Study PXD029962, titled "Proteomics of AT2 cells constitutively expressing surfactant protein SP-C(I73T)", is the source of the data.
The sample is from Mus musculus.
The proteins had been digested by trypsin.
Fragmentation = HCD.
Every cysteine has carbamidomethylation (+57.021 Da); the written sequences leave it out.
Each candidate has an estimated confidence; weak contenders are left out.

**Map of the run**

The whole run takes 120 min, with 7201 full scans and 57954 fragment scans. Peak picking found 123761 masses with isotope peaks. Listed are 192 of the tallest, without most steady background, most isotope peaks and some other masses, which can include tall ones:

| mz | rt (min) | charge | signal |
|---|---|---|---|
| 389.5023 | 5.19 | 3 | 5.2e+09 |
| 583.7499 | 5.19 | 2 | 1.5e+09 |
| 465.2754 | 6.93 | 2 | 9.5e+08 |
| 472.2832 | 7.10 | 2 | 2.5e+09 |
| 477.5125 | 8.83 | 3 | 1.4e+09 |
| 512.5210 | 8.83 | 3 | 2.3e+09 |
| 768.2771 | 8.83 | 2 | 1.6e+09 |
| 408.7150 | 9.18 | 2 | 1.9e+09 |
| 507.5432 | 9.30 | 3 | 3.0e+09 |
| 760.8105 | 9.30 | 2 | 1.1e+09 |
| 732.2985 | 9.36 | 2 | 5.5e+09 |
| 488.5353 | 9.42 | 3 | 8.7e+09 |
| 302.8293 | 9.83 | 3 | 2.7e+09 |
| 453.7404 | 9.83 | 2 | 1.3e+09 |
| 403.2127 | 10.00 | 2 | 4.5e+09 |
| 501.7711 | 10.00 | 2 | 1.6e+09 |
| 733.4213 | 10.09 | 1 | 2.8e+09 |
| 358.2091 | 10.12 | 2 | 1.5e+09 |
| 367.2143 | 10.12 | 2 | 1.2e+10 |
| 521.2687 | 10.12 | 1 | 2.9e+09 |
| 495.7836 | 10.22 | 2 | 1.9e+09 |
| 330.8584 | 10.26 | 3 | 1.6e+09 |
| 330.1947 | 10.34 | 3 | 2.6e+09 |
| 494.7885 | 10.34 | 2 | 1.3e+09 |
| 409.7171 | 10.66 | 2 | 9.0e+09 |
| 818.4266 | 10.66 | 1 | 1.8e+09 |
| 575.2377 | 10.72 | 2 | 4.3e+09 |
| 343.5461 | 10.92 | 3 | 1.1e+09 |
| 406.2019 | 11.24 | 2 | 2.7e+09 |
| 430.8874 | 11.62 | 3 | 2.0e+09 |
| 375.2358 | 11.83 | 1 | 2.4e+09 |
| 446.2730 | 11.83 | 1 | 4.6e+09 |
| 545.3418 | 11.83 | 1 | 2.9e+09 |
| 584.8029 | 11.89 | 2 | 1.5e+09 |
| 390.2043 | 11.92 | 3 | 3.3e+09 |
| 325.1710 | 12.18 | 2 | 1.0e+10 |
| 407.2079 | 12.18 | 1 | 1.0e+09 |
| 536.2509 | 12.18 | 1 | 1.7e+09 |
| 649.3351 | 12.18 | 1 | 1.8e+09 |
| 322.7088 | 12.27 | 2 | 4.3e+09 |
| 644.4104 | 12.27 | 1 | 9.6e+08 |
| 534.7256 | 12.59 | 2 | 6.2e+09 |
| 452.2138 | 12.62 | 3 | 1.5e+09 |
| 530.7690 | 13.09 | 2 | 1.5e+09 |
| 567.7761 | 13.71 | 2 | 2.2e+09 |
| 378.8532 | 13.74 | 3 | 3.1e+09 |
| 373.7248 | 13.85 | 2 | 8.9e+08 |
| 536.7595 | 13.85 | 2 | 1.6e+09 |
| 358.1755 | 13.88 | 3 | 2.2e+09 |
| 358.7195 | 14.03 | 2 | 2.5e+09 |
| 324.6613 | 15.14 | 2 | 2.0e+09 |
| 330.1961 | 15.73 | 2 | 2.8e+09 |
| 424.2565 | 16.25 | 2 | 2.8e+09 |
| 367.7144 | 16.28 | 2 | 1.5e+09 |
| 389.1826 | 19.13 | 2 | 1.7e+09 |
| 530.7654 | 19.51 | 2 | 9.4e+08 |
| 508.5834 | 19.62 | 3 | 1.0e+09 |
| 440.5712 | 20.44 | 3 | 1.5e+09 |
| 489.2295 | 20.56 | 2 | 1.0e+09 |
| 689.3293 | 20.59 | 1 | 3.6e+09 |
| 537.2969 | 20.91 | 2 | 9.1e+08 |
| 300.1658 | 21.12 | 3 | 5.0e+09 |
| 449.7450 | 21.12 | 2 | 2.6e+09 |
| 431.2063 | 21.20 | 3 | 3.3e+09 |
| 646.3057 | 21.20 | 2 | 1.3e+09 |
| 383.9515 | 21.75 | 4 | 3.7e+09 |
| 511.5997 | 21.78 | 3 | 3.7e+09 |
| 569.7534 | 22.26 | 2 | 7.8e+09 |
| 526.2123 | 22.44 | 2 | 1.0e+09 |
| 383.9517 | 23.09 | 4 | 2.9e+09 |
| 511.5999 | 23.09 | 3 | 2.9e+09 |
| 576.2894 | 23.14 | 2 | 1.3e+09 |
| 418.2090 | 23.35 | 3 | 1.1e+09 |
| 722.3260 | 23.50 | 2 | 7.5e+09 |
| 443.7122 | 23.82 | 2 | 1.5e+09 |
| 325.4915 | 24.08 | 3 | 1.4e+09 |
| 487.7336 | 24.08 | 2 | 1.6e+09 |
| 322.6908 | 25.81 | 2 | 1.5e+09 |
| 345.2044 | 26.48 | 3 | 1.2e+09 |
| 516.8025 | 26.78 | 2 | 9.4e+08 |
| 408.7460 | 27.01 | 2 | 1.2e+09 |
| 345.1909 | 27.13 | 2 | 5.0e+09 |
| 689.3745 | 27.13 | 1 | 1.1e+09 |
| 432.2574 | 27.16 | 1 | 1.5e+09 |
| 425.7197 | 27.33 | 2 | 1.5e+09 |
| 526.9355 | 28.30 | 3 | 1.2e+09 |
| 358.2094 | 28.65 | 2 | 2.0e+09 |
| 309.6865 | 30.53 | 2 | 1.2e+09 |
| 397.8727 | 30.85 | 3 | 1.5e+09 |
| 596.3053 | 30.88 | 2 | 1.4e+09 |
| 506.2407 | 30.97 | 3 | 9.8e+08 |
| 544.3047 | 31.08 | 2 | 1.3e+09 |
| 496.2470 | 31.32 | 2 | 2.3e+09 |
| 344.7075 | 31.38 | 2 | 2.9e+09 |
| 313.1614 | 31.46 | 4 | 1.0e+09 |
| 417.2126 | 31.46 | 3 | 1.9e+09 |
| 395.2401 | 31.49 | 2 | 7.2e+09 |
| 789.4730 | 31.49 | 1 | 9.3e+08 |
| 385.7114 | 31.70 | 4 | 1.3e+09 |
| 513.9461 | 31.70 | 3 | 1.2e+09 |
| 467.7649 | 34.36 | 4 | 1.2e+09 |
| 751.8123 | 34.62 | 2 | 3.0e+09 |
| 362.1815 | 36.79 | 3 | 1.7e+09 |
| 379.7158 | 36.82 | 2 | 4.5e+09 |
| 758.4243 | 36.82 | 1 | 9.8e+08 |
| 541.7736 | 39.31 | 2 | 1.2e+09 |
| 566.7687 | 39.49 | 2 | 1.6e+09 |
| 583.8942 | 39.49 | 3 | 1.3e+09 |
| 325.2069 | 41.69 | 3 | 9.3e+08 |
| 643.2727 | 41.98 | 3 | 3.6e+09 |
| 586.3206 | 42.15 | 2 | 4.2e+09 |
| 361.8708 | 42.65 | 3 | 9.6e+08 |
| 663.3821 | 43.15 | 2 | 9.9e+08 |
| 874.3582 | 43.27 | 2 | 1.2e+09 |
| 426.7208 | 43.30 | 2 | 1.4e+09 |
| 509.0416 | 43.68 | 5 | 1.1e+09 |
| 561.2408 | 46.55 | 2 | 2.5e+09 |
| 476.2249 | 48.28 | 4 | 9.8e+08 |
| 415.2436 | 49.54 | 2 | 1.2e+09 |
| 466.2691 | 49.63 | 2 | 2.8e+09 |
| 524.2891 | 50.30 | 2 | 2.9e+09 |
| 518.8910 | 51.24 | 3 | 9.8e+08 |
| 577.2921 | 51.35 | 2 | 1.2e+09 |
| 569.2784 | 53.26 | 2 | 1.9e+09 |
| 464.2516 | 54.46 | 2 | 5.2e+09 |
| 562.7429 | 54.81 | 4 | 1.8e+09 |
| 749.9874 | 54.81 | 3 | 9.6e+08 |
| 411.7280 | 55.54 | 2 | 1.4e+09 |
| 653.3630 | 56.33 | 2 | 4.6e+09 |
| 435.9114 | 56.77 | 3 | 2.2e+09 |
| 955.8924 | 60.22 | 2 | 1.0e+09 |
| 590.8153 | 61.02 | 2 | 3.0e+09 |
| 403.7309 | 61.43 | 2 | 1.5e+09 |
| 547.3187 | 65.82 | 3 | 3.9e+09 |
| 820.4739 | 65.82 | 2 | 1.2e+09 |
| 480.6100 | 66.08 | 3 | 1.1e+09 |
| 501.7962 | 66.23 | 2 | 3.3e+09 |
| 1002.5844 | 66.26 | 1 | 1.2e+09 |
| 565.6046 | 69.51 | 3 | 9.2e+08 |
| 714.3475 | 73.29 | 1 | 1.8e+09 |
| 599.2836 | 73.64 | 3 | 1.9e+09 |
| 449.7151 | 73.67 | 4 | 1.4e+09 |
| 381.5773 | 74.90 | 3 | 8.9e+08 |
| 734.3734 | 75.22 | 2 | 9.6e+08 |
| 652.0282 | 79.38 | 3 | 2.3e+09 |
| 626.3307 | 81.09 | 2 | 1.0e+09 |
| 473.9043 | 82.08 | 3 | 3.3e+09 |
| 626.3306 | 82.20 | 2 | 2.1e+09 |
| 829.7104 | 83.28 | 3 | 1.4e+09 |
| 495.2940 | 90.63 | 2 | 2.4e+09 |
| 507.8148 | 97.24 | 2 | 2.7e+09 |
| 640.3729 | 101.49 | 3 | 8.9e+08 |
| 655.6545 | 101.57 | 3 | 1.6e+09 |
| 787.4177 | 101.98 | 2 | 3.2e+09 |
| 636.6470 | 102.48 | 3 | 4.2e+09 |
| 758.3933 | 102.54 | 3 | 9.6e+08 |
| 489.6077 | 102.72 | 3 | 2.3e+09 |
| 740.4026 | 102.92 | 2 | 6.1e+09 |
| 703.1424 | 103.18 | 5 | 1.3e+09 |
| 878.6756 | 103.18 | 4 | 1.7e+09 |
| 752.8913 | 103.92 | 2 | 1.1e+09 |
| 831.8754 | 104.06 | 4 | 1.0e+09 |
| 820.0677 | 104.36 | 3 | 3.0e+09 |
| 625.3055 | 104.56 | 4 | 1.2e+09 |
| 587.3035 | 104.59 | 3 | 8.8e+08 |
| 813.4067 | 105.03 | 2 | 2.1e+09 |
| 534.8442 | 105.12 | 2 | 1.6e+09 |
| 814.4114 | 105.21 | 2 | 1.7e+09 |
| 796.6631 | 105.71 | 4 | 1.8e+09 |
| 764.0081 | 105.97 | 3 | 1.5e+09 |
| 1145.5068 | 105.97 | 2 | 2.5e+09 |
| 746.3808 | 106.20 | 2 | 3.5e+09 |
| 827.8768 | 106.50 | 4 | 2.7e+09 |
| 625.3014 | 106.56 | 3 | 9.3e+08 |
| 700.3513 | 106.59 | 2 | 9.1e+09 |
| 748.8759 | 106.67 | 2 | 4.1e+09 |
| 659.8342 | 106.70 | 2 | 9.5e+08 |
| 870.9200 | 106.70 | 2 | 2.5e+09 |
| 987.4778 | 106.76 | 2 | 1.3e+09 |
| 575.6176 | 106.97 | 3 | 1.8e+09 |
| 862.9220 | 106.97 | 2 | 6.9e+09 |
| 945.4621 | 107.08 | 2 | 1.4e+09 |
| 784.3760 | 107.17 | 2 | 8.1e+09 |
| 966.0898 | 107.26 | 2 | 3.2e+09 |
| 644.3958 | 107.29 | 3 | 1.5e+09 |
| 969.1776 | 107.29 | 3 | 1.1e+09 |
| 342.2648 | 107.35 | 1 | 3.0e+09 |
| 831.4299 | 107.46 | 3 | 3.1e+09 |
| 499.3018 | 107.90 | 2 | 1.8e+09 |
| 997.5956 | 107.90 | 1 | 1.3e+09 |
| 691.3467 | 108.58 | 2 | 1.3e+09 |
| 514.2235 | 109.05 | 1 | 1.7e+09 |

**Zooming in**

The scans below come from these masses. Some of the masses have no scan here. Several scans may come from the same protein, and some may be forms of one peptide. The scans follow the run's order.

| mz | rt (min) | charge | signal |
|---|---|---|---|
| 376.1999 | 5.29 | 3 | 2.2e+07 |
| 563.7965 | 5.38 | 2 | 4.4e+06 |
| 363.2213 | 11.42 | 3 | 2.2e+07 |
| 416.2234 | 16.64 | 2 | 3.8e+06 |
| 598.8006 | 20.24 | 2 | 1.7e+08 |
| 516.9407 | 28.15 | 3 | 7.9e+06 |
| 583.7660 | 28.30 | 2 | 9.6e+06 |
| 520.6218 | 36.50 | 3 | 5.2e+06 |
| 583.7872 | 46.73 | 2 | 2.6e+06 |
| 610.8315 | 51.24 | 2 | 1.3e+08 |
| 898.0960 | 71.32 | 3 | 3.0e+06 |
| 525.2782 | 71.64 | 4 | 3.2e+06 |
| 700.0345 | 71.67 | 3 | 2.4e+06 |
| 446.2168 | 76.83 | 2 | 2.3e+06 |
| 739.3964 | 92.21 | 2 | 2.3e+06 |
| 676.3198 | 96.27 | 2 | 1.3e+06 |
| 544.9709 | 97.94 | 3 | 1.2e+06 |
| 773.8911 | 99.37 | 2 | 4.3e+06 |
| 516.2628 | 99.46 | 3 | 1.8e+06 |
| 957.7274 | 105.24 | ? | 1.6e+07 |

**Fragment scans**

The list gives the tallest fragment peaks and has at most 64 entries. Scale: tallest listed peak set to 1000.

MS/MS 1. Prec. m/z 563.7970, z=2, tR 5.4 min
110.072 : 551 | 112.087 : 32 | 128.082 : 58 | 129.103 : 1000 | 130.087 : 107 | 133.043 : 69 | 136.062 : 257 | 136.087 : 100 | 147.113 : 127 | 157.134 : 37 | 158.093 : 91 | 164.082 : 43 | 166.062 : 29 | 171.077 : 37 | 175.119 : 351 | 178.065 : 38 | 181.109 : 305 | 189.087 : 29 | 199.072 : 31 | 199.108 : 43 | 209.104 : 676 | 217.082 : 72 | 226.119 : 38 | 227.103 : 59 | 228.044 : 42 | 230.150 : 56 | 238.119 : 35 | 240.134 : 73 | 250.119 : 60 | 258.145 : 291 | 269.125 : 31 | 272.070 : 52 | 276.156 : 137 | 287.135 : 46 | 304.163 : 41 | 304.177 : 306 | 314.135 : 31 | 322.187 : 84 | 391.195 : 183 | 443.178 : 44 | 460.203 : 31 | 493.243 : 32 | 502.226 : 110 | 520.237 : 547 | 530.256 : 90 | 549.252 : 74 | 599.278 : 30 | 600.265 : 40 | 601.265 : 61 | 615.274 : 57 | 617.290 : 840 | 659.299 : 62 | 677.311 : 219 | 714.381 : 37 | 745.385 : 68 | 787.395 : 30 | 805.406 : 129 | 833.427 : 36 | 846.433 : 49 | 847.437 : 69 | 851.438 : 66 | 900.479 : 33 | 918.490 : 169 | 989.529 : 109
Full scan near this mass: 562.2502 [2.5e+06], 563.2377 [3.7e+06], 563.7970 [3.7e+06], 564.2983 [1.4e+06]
Identified fragments: y1 +K at 147.11, y2 +E at 276.16, y5 +GTD at 549.25, y7 +GA at 677.31, y8 +K at 805.41, y9 +L at 918.49, y10 +A at 989.53, b2 +HA at 209.10, b3 +L at 322.19, b9 at 851.44, y1-H2O at 129.10, y1-NH3 at 130.09, y2-H2O at 258.15, y7-H2O at 659.30, y8-H2O at 787.40, y9-H2O at 900.48, b3-H2O at 304.18, b9-H2O at 833.43, a2 at 181.11, internal TD-CO at 189.09, internal TD-H2O at 199.07, internal TD at 217.08, internal GAGT at 287.14, immonium H at 110.07
Possible identities:
1. HALKGAGTDEK, probability 0.99

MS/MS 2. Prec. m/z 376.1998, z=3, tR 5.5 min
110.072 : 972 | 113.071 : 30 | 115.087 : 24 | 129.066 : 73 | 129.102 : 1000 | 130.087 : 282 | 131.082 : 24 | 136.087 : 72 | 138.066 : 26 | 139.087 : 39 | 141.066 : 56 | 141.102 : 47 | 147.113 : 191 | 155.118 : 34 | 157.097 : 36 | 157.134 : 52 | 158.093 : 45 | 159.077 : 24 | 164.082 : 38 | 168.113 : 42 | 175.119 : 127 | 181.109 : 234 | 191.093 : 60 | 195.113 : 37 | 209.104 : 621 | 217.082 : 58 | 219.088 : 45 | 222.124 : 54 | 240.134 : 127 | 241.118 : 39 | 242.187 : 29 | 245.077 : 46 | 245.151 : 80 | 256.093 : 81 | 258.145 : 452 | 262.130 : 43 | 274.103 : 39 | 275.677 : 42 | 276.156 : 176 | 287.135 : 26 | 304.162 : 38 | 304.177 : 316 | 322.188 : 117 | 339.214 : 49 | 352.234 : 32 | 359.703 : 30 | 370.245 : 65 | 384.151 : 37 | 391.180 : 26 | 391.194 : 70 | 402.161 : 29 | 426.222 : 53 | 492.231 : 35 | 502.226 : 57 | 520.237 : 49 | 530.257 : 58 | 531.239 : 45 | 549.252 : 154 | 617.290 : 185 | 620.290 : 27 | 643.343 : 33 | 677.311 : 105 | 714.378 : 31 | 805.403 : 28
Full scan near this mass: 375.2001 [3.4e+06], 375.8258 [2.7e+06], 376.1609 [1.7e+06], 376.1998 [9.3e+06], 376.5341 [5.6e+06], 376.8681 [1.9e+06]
Same neutral mass as scan 1, in a different charge state and at about the same time. Shared peaks include scan 1's b2, b3, y1, y2, y5, y7 and y8.
Identified fragments: y1 +K at 147.11, y2 +E at 276.16, y3 +D at 391.18, y4 +T at 492.23, y5 +G at 549.25, y6 +A at 620.29, y7 +G at 677.31, y8 +K at 805.40, b2 +HA at 209.10, b3 +L at 322.19, b9++ at 426.22, y1-H2O at 129.10, y1-NH3 at 130.09, y2-H2O at 258.15, y5-H2O at 531.24, b2-H2O at 191.09, b3-H2O at 304.18, b5-H2O++ at 245.15, b8-H2O++ at 359.70, a2 at 181.11, internal GA at 129.07, internal GT-CO at 131.08, internal GT-H2O at 141.07, internal GT at 159.08, internal TD at 217.08, internal LK at 242.19, internal DE at 245.08, internal GTD-H2O at 256.09, internal GTD at 274.10, internal GAGT at 287.14, internal ALKG at 370.25, immonium H at 110.07
Possible identities:
1. HALKGAGTDEK, probability 0.99

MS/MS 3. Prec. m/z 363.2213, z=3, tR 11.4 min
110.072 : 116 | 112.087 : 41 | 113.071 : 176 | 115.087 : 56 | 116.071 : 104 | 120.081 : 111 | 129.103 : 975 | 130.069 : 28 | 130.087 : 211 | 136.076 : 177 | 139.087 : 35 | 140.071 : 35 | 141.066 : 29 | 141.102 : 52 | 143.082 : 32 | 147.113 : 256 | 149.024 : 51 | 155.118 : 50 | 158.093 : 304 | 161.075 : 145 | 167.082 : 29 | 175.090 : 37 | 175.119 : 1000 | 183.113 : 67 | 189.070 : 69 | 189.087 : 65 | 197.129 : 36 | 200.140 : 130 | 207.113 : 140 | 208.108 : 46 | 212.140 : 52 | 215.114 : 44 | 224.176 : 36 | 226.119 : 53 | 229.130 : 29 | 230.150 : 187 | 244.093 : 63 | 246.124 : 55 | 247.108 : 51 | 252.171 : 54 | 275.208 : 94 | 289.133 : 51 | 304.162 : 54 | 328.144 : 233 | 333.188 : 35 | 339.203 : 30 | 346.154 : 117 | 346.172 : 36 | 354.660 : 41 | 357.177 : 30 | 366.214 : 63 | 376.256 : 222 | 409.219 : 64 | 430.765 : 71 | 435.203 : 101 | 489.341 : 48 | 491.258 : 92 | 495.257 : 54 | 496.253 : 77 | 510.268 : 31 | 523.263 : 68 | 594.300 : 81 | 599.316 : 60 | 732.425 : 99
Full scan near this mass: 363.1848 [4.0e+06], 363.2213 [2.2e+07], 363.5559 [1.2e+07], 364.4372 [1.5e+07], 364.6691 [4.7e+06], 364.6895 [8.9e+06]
Identified fragments: y1 +K at 147.11, y2 +K at 275.21, y3 +T at 376.26, y4 +I at 489.34, y6 +NE at 732.43, y7++ +K at 430.77, b5 at 599.32, y1-H2O at 129.10, y1-NH3 at 130.09, b3-NH3 at 339.20, a2 at 200.14
Possible identities:
1. NLKNEITKK, probability 0.99

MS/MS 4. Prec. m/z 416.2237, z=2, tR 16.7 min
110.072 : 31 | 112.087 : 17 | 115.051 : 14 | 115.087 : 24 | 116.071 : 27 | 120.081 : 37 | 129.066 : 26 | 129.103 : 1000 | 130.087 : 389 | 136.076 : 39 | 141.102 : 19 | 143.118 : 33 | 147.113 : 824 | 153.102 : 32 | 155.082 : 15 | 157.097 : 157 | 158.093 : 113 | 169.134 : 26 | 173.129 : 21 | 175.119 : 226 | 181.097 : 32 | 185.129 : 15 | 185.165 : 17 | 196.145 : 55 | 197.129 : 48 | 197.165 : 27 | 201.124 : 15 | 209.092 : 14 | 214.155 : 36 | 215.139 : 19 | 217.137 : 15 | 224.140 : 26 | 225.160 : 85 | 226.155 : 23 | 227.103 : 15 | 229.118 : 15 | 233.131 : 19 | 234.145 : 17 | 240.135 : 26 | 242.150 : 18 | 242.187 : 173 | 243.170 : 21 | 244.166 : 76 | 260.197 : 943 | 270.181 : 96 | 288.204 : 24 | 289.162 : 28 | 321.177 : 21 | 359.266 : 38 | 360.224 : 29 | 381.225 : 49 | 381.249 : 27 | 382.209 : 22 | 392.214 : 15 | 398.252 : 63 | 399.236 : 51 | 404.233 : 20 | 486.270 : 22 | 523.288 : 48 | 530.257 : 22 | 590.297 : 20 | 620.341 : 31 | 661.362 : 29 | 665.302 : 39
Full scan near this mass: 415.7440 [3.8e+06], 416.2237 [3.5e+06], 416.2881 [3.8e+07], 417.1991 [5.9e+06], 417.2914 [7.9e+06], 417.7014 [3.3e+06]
Identified fragments: none made
Possible identities: no confident match

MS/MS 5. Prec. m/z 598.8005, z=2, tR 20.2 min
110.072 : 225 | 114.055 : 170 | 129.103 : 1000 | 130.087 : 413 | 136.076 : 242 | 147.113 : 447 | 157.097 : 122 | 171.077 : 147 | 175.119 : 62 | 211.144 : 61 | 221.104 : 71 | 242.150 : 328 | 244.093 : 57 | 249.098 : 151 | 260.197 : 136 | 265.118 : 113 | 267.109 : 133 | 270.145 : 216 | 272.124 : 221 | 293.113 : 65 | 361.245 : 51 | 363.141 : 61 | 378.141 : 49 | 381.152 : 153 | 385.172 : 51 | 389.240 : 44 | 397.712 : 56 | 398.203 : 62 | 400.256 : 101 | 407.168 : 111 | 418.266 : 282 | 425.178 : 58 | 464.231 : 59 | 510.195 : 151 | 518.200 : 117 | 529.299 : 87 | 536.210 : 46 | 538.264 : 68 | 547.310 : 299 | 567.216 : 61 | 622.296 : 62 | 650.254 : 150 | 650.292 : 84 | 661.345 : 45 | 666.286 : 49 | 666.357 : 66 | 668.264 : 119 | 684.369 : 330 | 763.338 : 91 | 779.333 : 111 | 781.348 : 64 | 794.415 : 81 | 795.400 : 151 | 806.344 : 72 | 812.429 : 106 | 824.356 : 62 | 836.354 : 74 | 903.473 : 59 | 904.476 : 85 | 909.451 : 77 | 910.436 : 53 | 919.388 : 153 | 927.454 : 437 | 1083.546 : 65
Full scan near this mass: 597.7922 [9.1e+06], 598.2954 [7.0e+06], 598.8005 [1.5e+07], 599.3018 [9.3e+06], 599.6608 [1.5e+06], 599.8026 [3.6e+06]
Identified fragments: y1 +K at 147.11, y2 +I at 260.20, y3 +T at 361.25, y4 +G at 418.27, y5 +E at 547.31, y6 +H at 684.37, y7 +Q at 812.43, y8 +D at 927.45, y8++ at 464.23, y10 +GV at 1083.55, b1 +[+42.0106]-A at 114.06, b2 +G at 171.08, b3 +V at 270.15, b4 +D at 385.17, b6 +QH at 650.29, b7 +E at 779.33, b8 +G at 836.35, y1-H2O at 129.10, y1-NH3 at 130.09, y4-H2O at 400.26, y5-H2O at 529.30, y6-H2O at 666.36, y7-H2O at 794.42, y7-NH3 at 795.40, y7-H2O++ at 397.71, y7-NH3++ at 398.20, y8-H2O at 909.45, y8-NH3 at 910.44, b9-H2O at 919.39, a3 at 242.15, a6 at 622.30, internal GV at 157.10, internal DQ at 244.09, internal HE-H2O at 249.10, internal HE at 267.11, internal GVD at 272.12, internal DQH at 381.15, internal HEGT at 425.18, internal DQHE at 510.20, immonium H at 110.07
Possible identities:
1. [+42.0106]-AGVDQHEGTIK, probability 0.99

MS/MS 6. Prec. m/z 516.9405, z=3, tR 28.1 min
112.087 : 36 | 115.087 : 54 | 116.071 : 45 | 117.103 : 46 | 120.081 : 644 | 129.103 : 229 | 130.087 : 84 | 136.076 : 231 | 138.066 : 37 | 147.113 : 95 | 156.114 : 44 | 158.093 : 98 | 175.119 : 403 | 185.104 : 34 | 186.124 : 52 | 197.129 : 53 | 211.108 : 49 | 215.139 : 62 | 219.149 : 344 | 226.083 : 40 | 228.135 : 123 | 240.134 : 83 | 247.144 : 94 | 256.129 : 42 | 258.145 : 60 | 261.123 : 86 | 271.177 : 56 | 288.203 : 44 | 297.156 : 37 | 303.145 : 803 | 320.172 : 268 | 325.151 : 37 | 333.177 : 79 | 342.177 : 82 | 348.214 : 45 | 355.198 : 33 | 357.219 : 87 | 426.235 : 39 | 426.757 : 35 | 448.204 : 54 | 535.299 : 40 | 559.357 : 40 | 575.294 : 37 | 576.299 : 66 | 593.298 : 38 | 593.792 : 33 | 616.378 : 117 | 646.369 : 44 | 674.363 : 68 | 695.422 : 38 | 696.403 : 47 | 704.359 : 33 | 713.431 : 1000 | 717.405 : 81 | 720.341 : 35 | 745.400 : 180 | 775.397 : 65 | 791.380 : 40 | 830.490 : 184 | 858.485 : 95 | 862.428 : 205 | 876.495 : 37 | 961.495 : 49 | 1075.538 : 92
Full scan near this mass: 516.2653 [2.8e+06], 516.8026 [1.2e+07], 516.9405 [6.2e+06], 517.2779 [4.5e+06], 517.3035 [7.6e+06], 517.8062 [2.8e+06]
Identified fragments: y1 +K at 147.11, y3 +GE at 333.18, y4 +D at 448.20, y5 +K at 576.30, y6 +Q at 704.36, y7 +A at 775.40, y8 +S at 862.43, y9 +V at 961.50, y10 +N at 1075.54, b2 +FV at 247.14, y1-H2O at 129.10, y1-NH3 at 130.09, y2-H2O at 258.15, y11-H2O++ at 593.30, y11-NH3++ at 593.79, a2 at 219.15, internal VQN at 342.18, immonium F at 120.08
Possible identities:
1. FVVQNVSAQKDGEK, probability 0.99
Apparently also in the isolation window: YRPGTVALR/2 at m/z 516.80, with y1 at 175.12, y2 at 288.20, b2 at 320.17, y5 at 559.36, b5 at 575.29, y6 at 616.38, b6 at 674.36, y7 at 713.43, b7 at 745.40, b8 at 858.49

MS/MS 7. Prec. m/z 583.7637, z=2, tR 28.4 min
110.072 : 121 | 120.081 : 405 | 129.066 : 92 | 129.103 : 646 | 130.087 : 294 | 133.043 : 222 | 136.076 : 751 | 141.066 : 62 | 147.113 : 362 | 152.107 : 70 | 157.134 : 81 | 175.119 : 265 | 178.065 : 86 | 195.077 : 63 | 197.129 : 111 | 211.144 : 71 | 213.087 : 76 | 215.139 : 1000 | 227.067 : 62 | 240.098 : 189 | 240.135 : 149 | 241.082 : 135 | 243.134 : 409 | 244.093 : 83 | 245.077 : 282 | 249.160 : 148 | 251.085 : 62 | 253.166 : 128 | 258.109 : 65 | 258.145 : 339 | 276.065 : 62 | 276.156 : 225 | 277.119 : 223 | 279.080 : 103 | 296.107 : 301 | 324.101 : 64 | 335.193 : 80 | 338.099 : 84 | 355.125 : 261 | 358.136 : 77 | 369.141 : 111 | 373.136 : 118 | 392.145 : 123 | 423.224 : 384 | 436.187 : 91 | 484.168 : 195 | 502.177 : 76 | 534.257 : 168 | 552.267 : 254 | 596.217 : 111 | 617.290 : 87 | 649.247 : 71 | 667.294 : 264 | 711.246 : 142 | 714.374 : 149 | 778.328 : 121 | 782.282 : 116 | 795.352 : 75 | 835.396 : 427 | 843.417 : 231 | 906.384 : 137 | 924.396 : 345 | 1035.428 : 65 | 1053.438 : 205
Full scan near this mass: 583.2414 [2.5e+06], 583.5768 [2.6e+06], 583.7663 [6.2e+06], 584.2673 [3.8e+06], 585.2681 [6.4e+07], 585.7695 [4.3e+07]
Identified fragments: y1 +K at 147.11, y2 +E at 276.16, y3 +F at 423.22, y4 +E at 552.27, y5 +D at 667.29, y6 +Q at 795.35, y7 +E at 924.40, y8 +E at 1053.44, b2 +LE at 243.13, y1-H2O at 129.10, y1-NH3 at 130.09, y2-H2O at 258.15, y4-H2O at 534.26, y6-NH3 at 778.33, y7-H2O at 906.38, y8-H2O at 1035.43, a2 at 215.14, internal DE-H2O at 227.07, internal EQ-H2O at 240.10, internal QD at 244.09, internal DE at 245.08, internal EQ at 258.11, internal EF at 277.12, internal EQD-H2O at 355.13, internal EQD at 373.14, internal DEF at 392.15, internal EEQD at 502.18, immonium F at 120.08
Possible identities:
1. LEEQDEFEK, probability 0.99

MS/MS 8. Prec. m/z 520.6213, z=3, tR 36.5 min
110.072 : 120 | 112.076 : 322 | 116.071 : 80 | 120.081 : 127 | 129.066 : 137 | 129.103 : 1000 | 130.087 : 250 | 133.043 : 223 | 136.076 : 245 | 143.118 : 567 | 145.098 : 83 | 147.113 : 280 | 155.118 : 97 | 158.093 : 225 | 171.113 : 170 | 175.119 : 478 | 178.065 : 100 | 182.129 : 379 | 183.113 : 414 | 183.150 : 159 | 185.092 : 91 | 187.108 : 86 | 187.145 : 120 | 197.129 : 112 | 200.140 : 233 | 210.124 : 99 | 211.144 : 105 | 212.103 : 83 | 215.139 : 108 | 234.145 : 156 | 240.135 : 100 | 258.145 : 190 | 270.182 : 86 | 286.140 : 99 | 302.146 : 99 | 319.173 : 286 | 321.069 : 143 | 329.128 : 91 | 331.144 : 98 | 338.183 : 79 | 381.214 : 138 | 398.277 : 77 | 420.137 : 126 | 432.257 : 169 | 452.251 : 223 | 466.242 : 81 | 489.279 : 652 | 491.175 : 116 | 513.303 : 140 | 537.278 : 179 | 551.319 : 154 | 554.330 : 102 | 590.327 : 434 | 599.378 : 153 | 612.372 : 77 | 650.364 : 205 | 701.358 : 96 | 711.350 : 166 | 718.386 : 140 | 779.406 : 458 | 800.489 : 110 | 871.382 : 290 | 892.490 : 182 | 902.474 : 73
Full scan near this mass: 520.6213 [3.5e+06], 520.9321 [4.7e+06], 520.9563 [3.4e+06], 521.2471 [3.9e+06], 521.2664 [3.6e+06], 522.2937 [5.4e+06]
Identified fragments: y1 +R at 175.12, y3 +SG at 319.17, y4 +L at 432.26, y5 +G at 489.28, y6 +T at 590.33, y7 +Q at 718.39, b2 +VA at 171.11, b4 +KV at 398.28, b5 +D at 513.30, b6 +V at 612.37, y1-NH3 at 158.09, y3-NH3 at 302.15, y7-NH3 at 701.36, a2 at 143.12, internal GLS-H2O at 240.14, internal GLS at 258.15
Possible identities:
1. VAKVDVTEQTGLSGR, probability 0.99

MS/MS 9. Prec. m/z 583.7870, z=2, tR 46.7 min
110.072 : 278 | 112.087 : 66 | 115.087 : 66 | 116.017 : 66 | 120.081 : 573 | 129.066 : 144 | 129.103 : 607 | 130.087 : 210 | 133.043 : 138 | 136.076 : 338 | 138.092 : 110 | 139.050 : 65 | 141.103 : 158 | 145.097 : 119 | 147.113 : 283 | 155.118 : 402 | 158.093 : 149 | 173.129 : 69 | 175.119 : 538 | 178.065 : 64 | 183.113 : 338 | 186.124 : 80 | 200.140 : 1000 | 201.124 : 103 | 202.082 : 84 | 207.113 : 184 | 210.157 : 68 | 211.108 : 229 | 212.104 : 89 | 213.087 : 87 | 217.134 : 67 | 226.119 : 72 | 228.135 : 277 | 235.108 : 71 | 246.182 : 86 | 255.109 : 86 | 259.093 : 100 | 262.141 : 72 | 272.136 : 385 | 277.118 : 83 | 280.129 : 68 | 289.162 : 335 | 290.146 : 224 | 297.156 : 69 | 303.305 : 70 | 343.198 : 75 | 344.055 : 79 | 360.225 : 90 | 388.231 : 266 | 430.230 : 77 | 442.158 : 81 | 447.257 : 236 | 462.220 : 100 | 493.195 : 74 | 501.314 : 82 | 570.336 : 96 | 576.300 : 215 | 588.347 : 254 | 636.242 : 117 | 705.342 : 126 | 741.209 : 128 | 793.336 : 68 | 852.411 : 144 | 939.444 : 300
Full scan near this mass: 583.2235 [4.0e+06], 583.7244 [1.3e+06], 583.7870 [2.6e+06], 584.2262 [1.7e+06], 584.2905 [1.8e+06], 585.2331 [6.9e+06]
Identified fragments: y1 +K at 147.11, y2 +V at 246.18, y3 +N at 360.23, y4 +S at 447.26, y5 +E at 576.30, y6 +E at 705.34, y7 +F at 852.41, y8 +S at 939.44, b2 +NL at 228.14, y1-H2O at 129.10, y1-NH3 at 130.09, y3-NH3 at 343.20, y4-NH3 at 430.23, b2-NH3 at 211.11, b3-H2O at 297.16, a2 at 200.14, internal SFEE at 493.20, immonium F at 120.08
Possible identities:
1. NLSFEESNVK, probability 0.90

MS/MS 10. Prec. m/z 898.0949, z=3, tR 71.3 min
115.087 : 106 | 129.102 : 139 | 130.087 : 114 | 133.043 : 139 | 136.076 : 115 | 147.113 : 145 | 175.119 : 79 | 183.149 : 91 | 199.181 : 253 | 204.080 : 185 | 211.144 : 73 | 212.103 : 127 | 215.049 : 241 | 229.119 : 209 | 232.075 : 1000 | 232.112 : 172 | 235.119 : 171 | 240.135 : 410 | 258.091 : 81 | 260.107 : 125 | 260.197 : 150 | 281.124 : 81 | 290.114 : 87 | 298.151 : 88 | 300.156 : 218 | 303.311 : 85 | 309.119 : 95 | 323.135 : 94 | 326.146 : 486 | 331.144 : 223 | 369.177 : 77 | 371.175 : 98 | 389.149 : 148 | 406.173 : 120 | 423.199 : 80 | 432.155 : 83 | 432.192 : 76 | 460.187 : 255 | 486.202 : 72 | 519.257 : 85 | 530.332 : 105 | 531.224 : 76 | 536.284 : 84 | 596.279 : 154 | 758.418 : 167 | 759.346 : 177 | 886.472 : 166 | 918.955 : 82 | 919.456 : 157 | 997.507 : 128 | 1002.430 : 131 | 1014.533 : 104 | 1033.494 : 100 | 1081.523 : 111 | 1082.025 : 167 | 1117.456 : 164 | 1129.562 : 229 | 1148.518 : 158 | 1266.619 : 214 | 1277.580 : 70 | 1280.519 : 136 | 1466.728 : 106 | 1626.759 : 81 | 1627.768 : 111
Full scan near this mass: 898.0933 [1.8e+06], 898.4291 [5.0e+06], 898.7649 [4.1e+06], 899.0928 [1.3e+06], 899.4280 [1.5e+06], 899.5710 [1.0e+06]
Identified fragments: y1 +K at 147.11, y2 +L at 260.20, y5 +GNV at 530.33, y8 +GGN at 758.42, y10 +GA at 886.47, y11 +Q at 1014.53, y12 +D at 1129.56, y13 +H at 1266.62, y15 +SL at 1466.73, y16 +C at 1626.76, y18++ +PI at 918.96, y22++ at 1081.52, b2 +AC at 232.08, b3 +V at 331.14, b4 +E at 460.19, b5 +A at 531.22, y1-H2O at 129.10, y1-NH3 at 130.09, y11-NH3 at 997.51, a2 at 204.08, a4 at 432.19, internal PGG at 212.10, internal VEA at 300.16, internal PGGN at 326.15, internal PIC at 371.18, internal CVE at 389.15, internal PGGNP at 423.20, internal PGGNPI at 536.28, immonium C(cam) at 133.04, y18++ isotope at 919.46, y22++ isotope at 1082.03, y16 isotope at 1627.77
Possible identities:
1. ACVEAPGGNPICSLHDQGAGGNGNVLK, probability 0.99

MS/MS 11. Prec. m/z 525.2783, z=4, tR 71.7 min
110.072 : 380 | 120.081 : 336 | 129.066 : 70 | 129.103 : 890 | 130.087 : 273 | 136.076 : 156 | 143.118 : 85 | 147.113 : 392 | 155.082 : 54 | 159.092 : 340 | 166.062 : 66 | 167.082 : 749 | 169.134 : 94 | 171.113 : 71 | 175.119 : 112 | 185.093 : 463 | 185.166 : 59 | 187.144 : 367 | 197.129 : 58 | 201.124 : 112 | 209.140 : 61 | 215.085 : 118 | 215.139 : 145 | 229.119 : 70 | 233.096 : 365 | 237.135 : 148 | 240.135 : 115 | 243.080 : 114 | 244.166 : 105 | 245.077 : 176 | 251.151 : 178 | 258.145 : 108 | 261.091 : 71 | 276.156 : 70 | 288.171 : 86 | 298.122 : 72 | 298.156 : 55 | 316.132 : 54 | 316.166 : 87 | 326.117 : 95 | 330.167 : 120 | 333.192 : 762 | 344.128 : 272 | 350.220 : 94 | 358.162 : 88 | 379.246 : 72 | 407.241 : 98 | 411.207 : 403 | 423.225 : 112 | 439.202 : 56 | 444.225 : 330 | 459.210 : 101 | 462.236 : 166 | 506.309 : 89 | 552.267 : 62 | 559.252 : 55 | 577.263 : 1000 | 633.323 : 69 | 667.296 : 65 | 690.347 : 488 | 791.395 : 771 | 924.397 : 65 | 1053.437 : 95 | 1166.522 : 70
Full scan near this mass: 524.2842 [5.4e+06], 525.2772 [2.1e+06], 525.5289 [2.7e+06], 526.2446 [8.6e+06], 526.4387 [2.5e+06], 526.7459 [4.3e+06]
Against scan 7, the neutral mass is about 931.57 Da heavier. Recurring here: that scan's y1, y2, y3, y4, y5, y7 and y8.
Identified fragments: y1 +K at 147.11, y2 +E at 276.16, y3 +F at 423.23, y4 +E at 552.27, y5 +D at 667.30, y7 +EQ at 924.40, y8 +E at 1053.44, y9 +L at 1166.52, b2 +LG at 171.11, y1-H2O at 129.10, y1-NH3 at 130.09, y2-H2O at 258.15, a2 at 143.12, immonium H at 110.07, immonium F at 120.08
Possible identities:
1. LGVLHVGQKLEEQDEFEK, probability 0.99

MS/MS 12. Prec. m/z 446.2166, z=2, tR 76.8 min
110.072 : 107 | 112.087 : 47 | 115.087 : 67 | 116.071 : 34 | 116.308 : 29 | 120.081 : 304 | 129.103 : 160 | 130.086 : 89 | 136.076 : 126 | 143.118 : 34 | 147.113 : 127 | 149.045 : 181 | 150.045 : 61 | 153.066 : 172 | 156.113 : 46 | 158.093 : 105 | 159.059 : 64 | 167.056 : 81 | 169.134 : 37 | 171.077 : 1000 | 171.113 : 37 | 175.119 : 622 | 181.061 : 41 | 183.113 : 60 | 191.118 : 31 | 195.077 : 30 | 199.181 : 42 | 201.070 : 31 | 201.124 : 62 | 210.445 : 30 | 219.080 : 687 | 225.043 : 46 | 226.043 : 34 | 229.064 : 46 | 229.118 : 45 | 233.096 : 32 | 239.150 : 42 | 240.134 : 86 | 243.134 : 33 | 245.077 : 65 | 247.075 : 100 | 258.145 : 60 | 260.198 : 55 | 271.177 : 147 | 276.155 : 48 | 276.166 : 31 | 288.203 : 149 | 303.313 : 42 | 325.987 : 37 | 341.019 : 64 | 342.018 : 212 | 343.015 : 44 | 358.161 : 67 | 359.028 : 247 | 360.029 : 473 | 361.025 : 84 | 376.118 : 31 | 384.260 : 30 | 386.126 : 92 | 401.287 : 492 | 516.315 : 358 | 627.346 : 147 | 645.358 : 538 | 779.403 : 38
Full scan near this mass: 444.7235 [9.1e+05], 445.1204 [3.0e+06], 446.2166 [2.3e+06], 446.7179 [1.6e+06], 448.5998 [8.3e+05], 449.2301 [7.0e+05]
Identified fragments: y1 +R at 175.12, y2 +L at 288.20, y3 +L at 401.29, y4 +D at 516.32, y5 +E at 645.36, b2 +DM at 247.08, b3 +E at 376.12, y1-NH3 at 158.09, y2-NH3 at 271.18, y3-NH3 at 384.26, y5-H2O at 627.35, b2-H2O at 229.06, a2 at 219.08, internal DL-CO at 201.12, internal DL at 229.12, internal ED at 245.08, internal EDL at 358.16, immonium R-NH3 at 112.09
Possible identities:
1. DMEDLLR, probability 0.99

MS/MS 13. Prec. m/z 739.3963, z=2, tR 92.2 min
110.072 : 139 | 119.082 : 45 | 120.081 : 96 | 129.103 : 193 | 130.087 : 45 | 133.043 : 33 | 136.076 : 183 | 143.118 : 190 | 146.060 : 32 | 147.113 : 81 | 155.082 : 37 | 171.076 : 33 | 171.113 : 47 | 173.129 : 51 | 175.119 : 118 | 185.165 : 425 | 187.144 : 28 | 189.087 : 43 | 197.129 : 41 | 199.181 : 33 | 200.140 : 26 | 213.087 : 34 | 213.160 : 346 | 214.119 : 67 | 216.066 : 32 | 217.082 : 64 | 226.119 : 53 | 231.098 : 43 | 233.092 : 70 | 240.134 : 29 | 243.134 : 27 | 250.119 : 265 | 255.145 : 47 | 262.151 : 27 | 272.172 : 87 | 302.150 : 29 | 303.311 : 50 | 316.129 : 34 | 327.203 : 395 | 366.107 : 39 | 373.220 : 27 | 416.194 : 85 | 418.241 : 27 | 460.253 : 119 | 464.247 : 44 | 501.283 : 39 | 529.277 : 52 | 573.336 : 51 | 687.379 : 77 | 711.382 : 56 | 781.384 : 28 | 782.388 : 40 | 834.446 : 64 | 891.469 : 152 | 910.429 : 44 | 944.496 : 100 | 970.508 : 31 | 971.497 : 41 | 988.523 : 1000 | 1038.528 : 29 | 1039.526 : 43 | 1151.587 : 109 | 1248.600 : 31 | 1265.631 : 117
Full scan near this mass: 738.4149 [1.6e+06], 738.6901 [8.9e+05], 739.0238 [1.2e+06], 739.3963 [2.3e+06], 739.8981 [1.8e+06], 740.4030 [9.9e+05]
Identified fragments: y1 +R at 175.12, y2 +P at 272.17, y3 +T at 373.22, y4 +S at 460.25, y5 +I at 573.34, y6 +N at 687.38, y7 +F at 834.45, y8 +G at 891.47, y9 +P at 988.52, y10 +Y at 1151.59, y11 +N at 1265.63, b2 +LV at 213.16, b3 +N at 327.20, y2-NH3 at 255.15, y9-H2O at 970.51, y9-NH3 at 971.50, y11-NH3 at 1248.60, a2 at 185.17, internal PG at 155.08, internal ST-H2O at 171.08, internal ST at 189.09, internal VN at 214.12, internal PGF at 302.15, internal PGFN at 416.19, internal PGFNI at 529.28, immonium F at 120.08, immonium Y at 136.08
Possible identities:
1. LVNYPGFNISTPR, probability 0.99
Apparently also in the isolation window: GLSEDTTEETLKESFEGSVR/3 at m/z 738.69, with b2 at 171.11, y4 at 418.24, y7 at 781.38, y8 at 910.43, y9 at 1038.53

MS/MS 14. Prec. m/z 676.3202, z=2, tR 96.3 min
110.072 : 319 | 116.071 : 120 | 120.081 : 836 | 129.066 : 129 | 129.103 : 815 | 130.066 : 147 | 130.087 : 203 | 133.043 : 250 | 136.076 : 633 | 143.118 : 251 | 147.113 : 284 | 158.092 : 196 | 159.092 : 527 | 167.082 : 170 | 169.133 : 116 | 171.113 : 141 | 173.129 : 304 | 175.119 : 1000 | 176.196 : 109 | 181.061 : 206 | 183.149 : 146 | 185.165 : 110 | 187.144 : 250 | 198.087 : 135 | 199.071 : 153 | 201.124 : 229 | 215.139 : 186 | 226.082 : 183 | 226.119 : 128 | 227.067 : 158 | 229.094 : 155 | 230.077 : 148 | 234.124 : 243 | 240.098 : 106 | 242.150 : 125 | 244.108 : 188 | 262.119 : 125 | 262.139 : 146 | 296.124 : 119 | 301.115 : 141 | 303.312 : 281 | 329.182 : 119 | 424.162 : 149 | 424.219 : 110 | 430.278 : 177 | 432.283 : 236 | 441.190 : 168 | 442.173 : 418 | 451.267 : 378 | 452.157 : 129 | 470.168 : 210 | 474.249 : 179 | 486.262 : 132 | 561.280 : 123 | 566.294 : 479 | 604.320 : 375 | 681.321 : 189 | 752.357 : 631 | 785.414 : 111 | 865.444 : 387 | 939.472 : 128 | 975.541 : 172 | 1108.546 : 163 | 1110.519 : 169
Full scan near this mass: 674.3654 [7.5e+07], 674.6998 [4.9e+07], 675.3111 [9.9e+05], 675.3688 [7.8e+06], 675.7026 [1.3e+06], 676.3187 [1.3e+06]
Identified fragments: y1 +R at 175.12, y3 +YL at 451.27, y4 +D at 566.29, y5 +D at 681.32, y6 +A at 752.36, y7 +I at 865.44, y9 +GW at 1108.55, b3 +QDG at 301.12, y1-NH3 at 158.09, y7-H2O++ at 424.22, b2-H2O at 226.08, b2-NH3 at 227.07, b4-NH3 at 470.17, immonium Y at 136.08, immonium W at 159.09
Possible identities:
1. QDGWIADDYLR, probability 0.99

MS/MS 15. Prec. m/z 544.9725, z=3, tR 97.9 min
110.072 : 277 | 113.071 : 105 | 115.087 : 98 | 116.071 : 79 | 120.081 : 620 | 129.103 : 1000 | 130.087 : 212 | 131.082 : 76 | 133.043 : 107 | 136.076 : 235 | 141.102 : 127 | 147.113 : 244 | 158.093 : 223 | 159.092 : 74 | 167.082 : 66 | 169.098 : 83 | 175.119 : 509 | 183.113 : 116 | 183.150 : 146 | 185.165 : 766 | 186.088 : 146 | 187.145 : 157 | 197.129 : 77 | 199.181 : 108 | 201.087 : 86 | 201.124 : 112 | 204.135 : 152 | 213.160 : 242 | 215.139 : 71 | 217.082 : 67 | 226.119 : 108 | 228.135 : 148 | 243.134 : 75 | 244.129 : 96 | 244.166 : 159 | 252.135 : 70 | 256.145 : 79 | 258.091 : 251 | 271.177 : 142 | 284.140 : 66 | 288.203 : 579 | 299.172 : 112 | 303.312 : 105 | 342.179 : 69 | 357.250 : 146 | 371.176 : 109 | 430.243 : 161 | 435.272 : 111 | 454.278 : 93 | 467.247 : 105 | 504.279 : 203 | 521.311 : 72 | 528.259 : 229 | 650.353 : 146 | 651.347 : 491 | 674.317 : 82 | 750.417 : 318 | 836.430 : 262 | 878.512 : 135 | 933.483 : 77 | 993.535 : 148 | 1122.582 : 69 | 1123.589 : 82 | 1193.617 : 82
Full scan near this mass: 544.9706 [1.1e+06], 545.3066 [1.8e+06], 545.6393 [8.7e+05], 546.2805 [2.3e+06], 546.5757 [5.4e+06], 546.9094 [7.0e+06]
Identified fragments: y1 +R at 175.12, y2 +I at 288.20, y4 +SE at 504.28, y5 +F at 651.35, y6 +V at 750.42, y7 +K at 878.51, y8 +D at 993.54, y9 +E at 1122.58, y10 +A at 1193.62, b2 +VL at 213.16, y1-NH3 at 158.09, y2-NH3 at 271.18, y4-NH3++ at 244.13, a2 at 185.17, internal LNA at 299.17, immonium F at 120.08, y9 isotope at 1123.59
Possible identities:
1. VLLNAEDKVFSEIR, probability 0.99

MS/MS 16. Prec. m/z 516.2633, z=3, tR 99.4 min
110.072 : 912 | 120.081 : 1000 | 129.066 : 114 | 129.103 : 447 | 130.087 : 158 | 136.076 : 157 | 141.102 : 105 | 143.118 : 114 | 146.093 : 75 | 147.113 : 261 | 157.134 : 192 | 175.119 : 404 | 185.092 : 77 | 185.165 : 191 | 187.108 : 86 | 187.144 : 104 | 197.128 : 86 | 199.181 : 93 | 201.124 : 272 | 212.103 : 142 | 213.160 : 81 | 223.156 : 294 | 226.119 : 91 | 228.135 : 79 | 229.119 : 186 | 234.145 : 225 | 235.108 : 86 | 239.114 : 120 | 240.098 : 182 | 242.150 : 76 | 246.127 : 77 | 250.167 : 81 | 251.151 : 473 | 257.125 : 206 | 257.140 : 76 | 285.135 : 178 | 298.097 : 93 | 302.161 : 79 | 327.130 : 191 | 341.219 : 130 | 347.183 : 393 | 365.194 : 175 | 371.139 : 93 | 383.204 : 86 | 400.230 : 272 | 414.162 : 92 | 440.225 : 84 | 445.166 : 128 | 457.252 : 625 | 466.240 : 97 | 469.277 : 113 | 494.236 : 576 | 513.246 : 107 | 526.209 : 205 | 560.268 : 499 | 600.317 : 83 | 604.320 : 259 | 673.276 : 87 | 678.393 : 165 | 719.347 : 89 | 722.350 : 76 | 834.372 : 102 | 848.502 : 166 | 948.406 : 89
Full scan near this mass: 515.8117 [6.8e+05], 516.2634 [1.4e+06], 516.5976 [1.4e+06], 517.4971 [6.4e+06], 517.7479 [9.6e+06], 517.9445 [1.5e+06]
Identified fragments: y1 +R at 175.12, y3 +PQ at 400.23, y4 +G at 457.25, y5 +F at 604.32, y6 +D at 719.35, y7 +D at 834.37, b2 +LV at 213.16, b3 +Q at 341.22, b4 +Q at 469.28, b5 +M at 600.32, y3-NH3 at 383.20, y4-NH3 at 440.23, a2 at 185.17, immonium F at 120.08
Possible identities:
1. LVQQMLDDFGPQR, probability 0.99

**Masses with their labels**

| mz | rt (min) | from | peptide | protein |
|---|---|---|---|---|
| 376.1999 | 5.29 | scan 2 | HALKGAGTDEK | Anxa5 |
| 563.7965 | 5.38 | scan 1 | HALKGAGTDEK | Anxa5 |
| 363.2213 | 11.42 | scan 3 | NLKNEITKK | Copa |
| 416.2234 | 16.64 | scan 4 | unassigned | - |
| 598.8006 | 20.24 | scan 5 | [+42.0106]-AGVDQHEGTIK | a variant or close relative of Abhd14b |
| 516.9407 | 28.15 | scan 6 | FVVQNVSAQKDGEK | Hsph1 |
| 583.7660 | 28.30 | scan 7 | LEEQDEFEK | Sacm1l |
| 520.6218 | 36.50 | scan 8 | VAKVDVTEQTGLSGR | Tmx1 |
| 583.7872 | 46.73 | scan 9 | NLSFEESNVK | Arid2 |
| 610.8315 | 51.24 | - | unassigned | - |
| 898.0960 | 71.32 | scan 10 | ACVEAPGGNPICSLHDQGAGGNGNVLK | Pfas |
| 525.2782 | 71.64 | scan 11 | LGVLHVGQKLEEQDEFEK | Sacm1l |
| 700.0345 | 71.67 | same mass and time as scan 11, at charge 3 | LGVLHVGQKLEEQDEFEK | Sacm1l |
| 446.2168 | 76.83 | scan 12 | DMEDLLR | Arhgef1 |
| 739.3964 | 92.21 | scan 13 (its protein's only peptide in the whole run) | LVNYPGFNISTPR | Zcchc8 (rests on one peptide) |
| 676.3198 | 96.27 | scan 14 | QDGWIADDYLR | Mgat3 |
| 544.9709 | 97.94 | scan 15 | VLLNAEDKVFSEIR | Vps33b |
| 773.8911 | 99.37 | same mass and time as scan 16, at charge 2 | LVQQMLDDFGPQR | Urod |
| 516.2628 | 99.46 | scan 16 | LVQQMLDDFGPQR | Urod |
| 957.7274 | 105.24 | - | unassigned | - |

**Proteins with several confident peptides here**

- Scans 7 and 11: 2 peptides of Phosphatidylinositol-3-phosphatase SAC1 (Sacm1l, Q9EP69). These scans cover residues 415-432 of its 587 residues.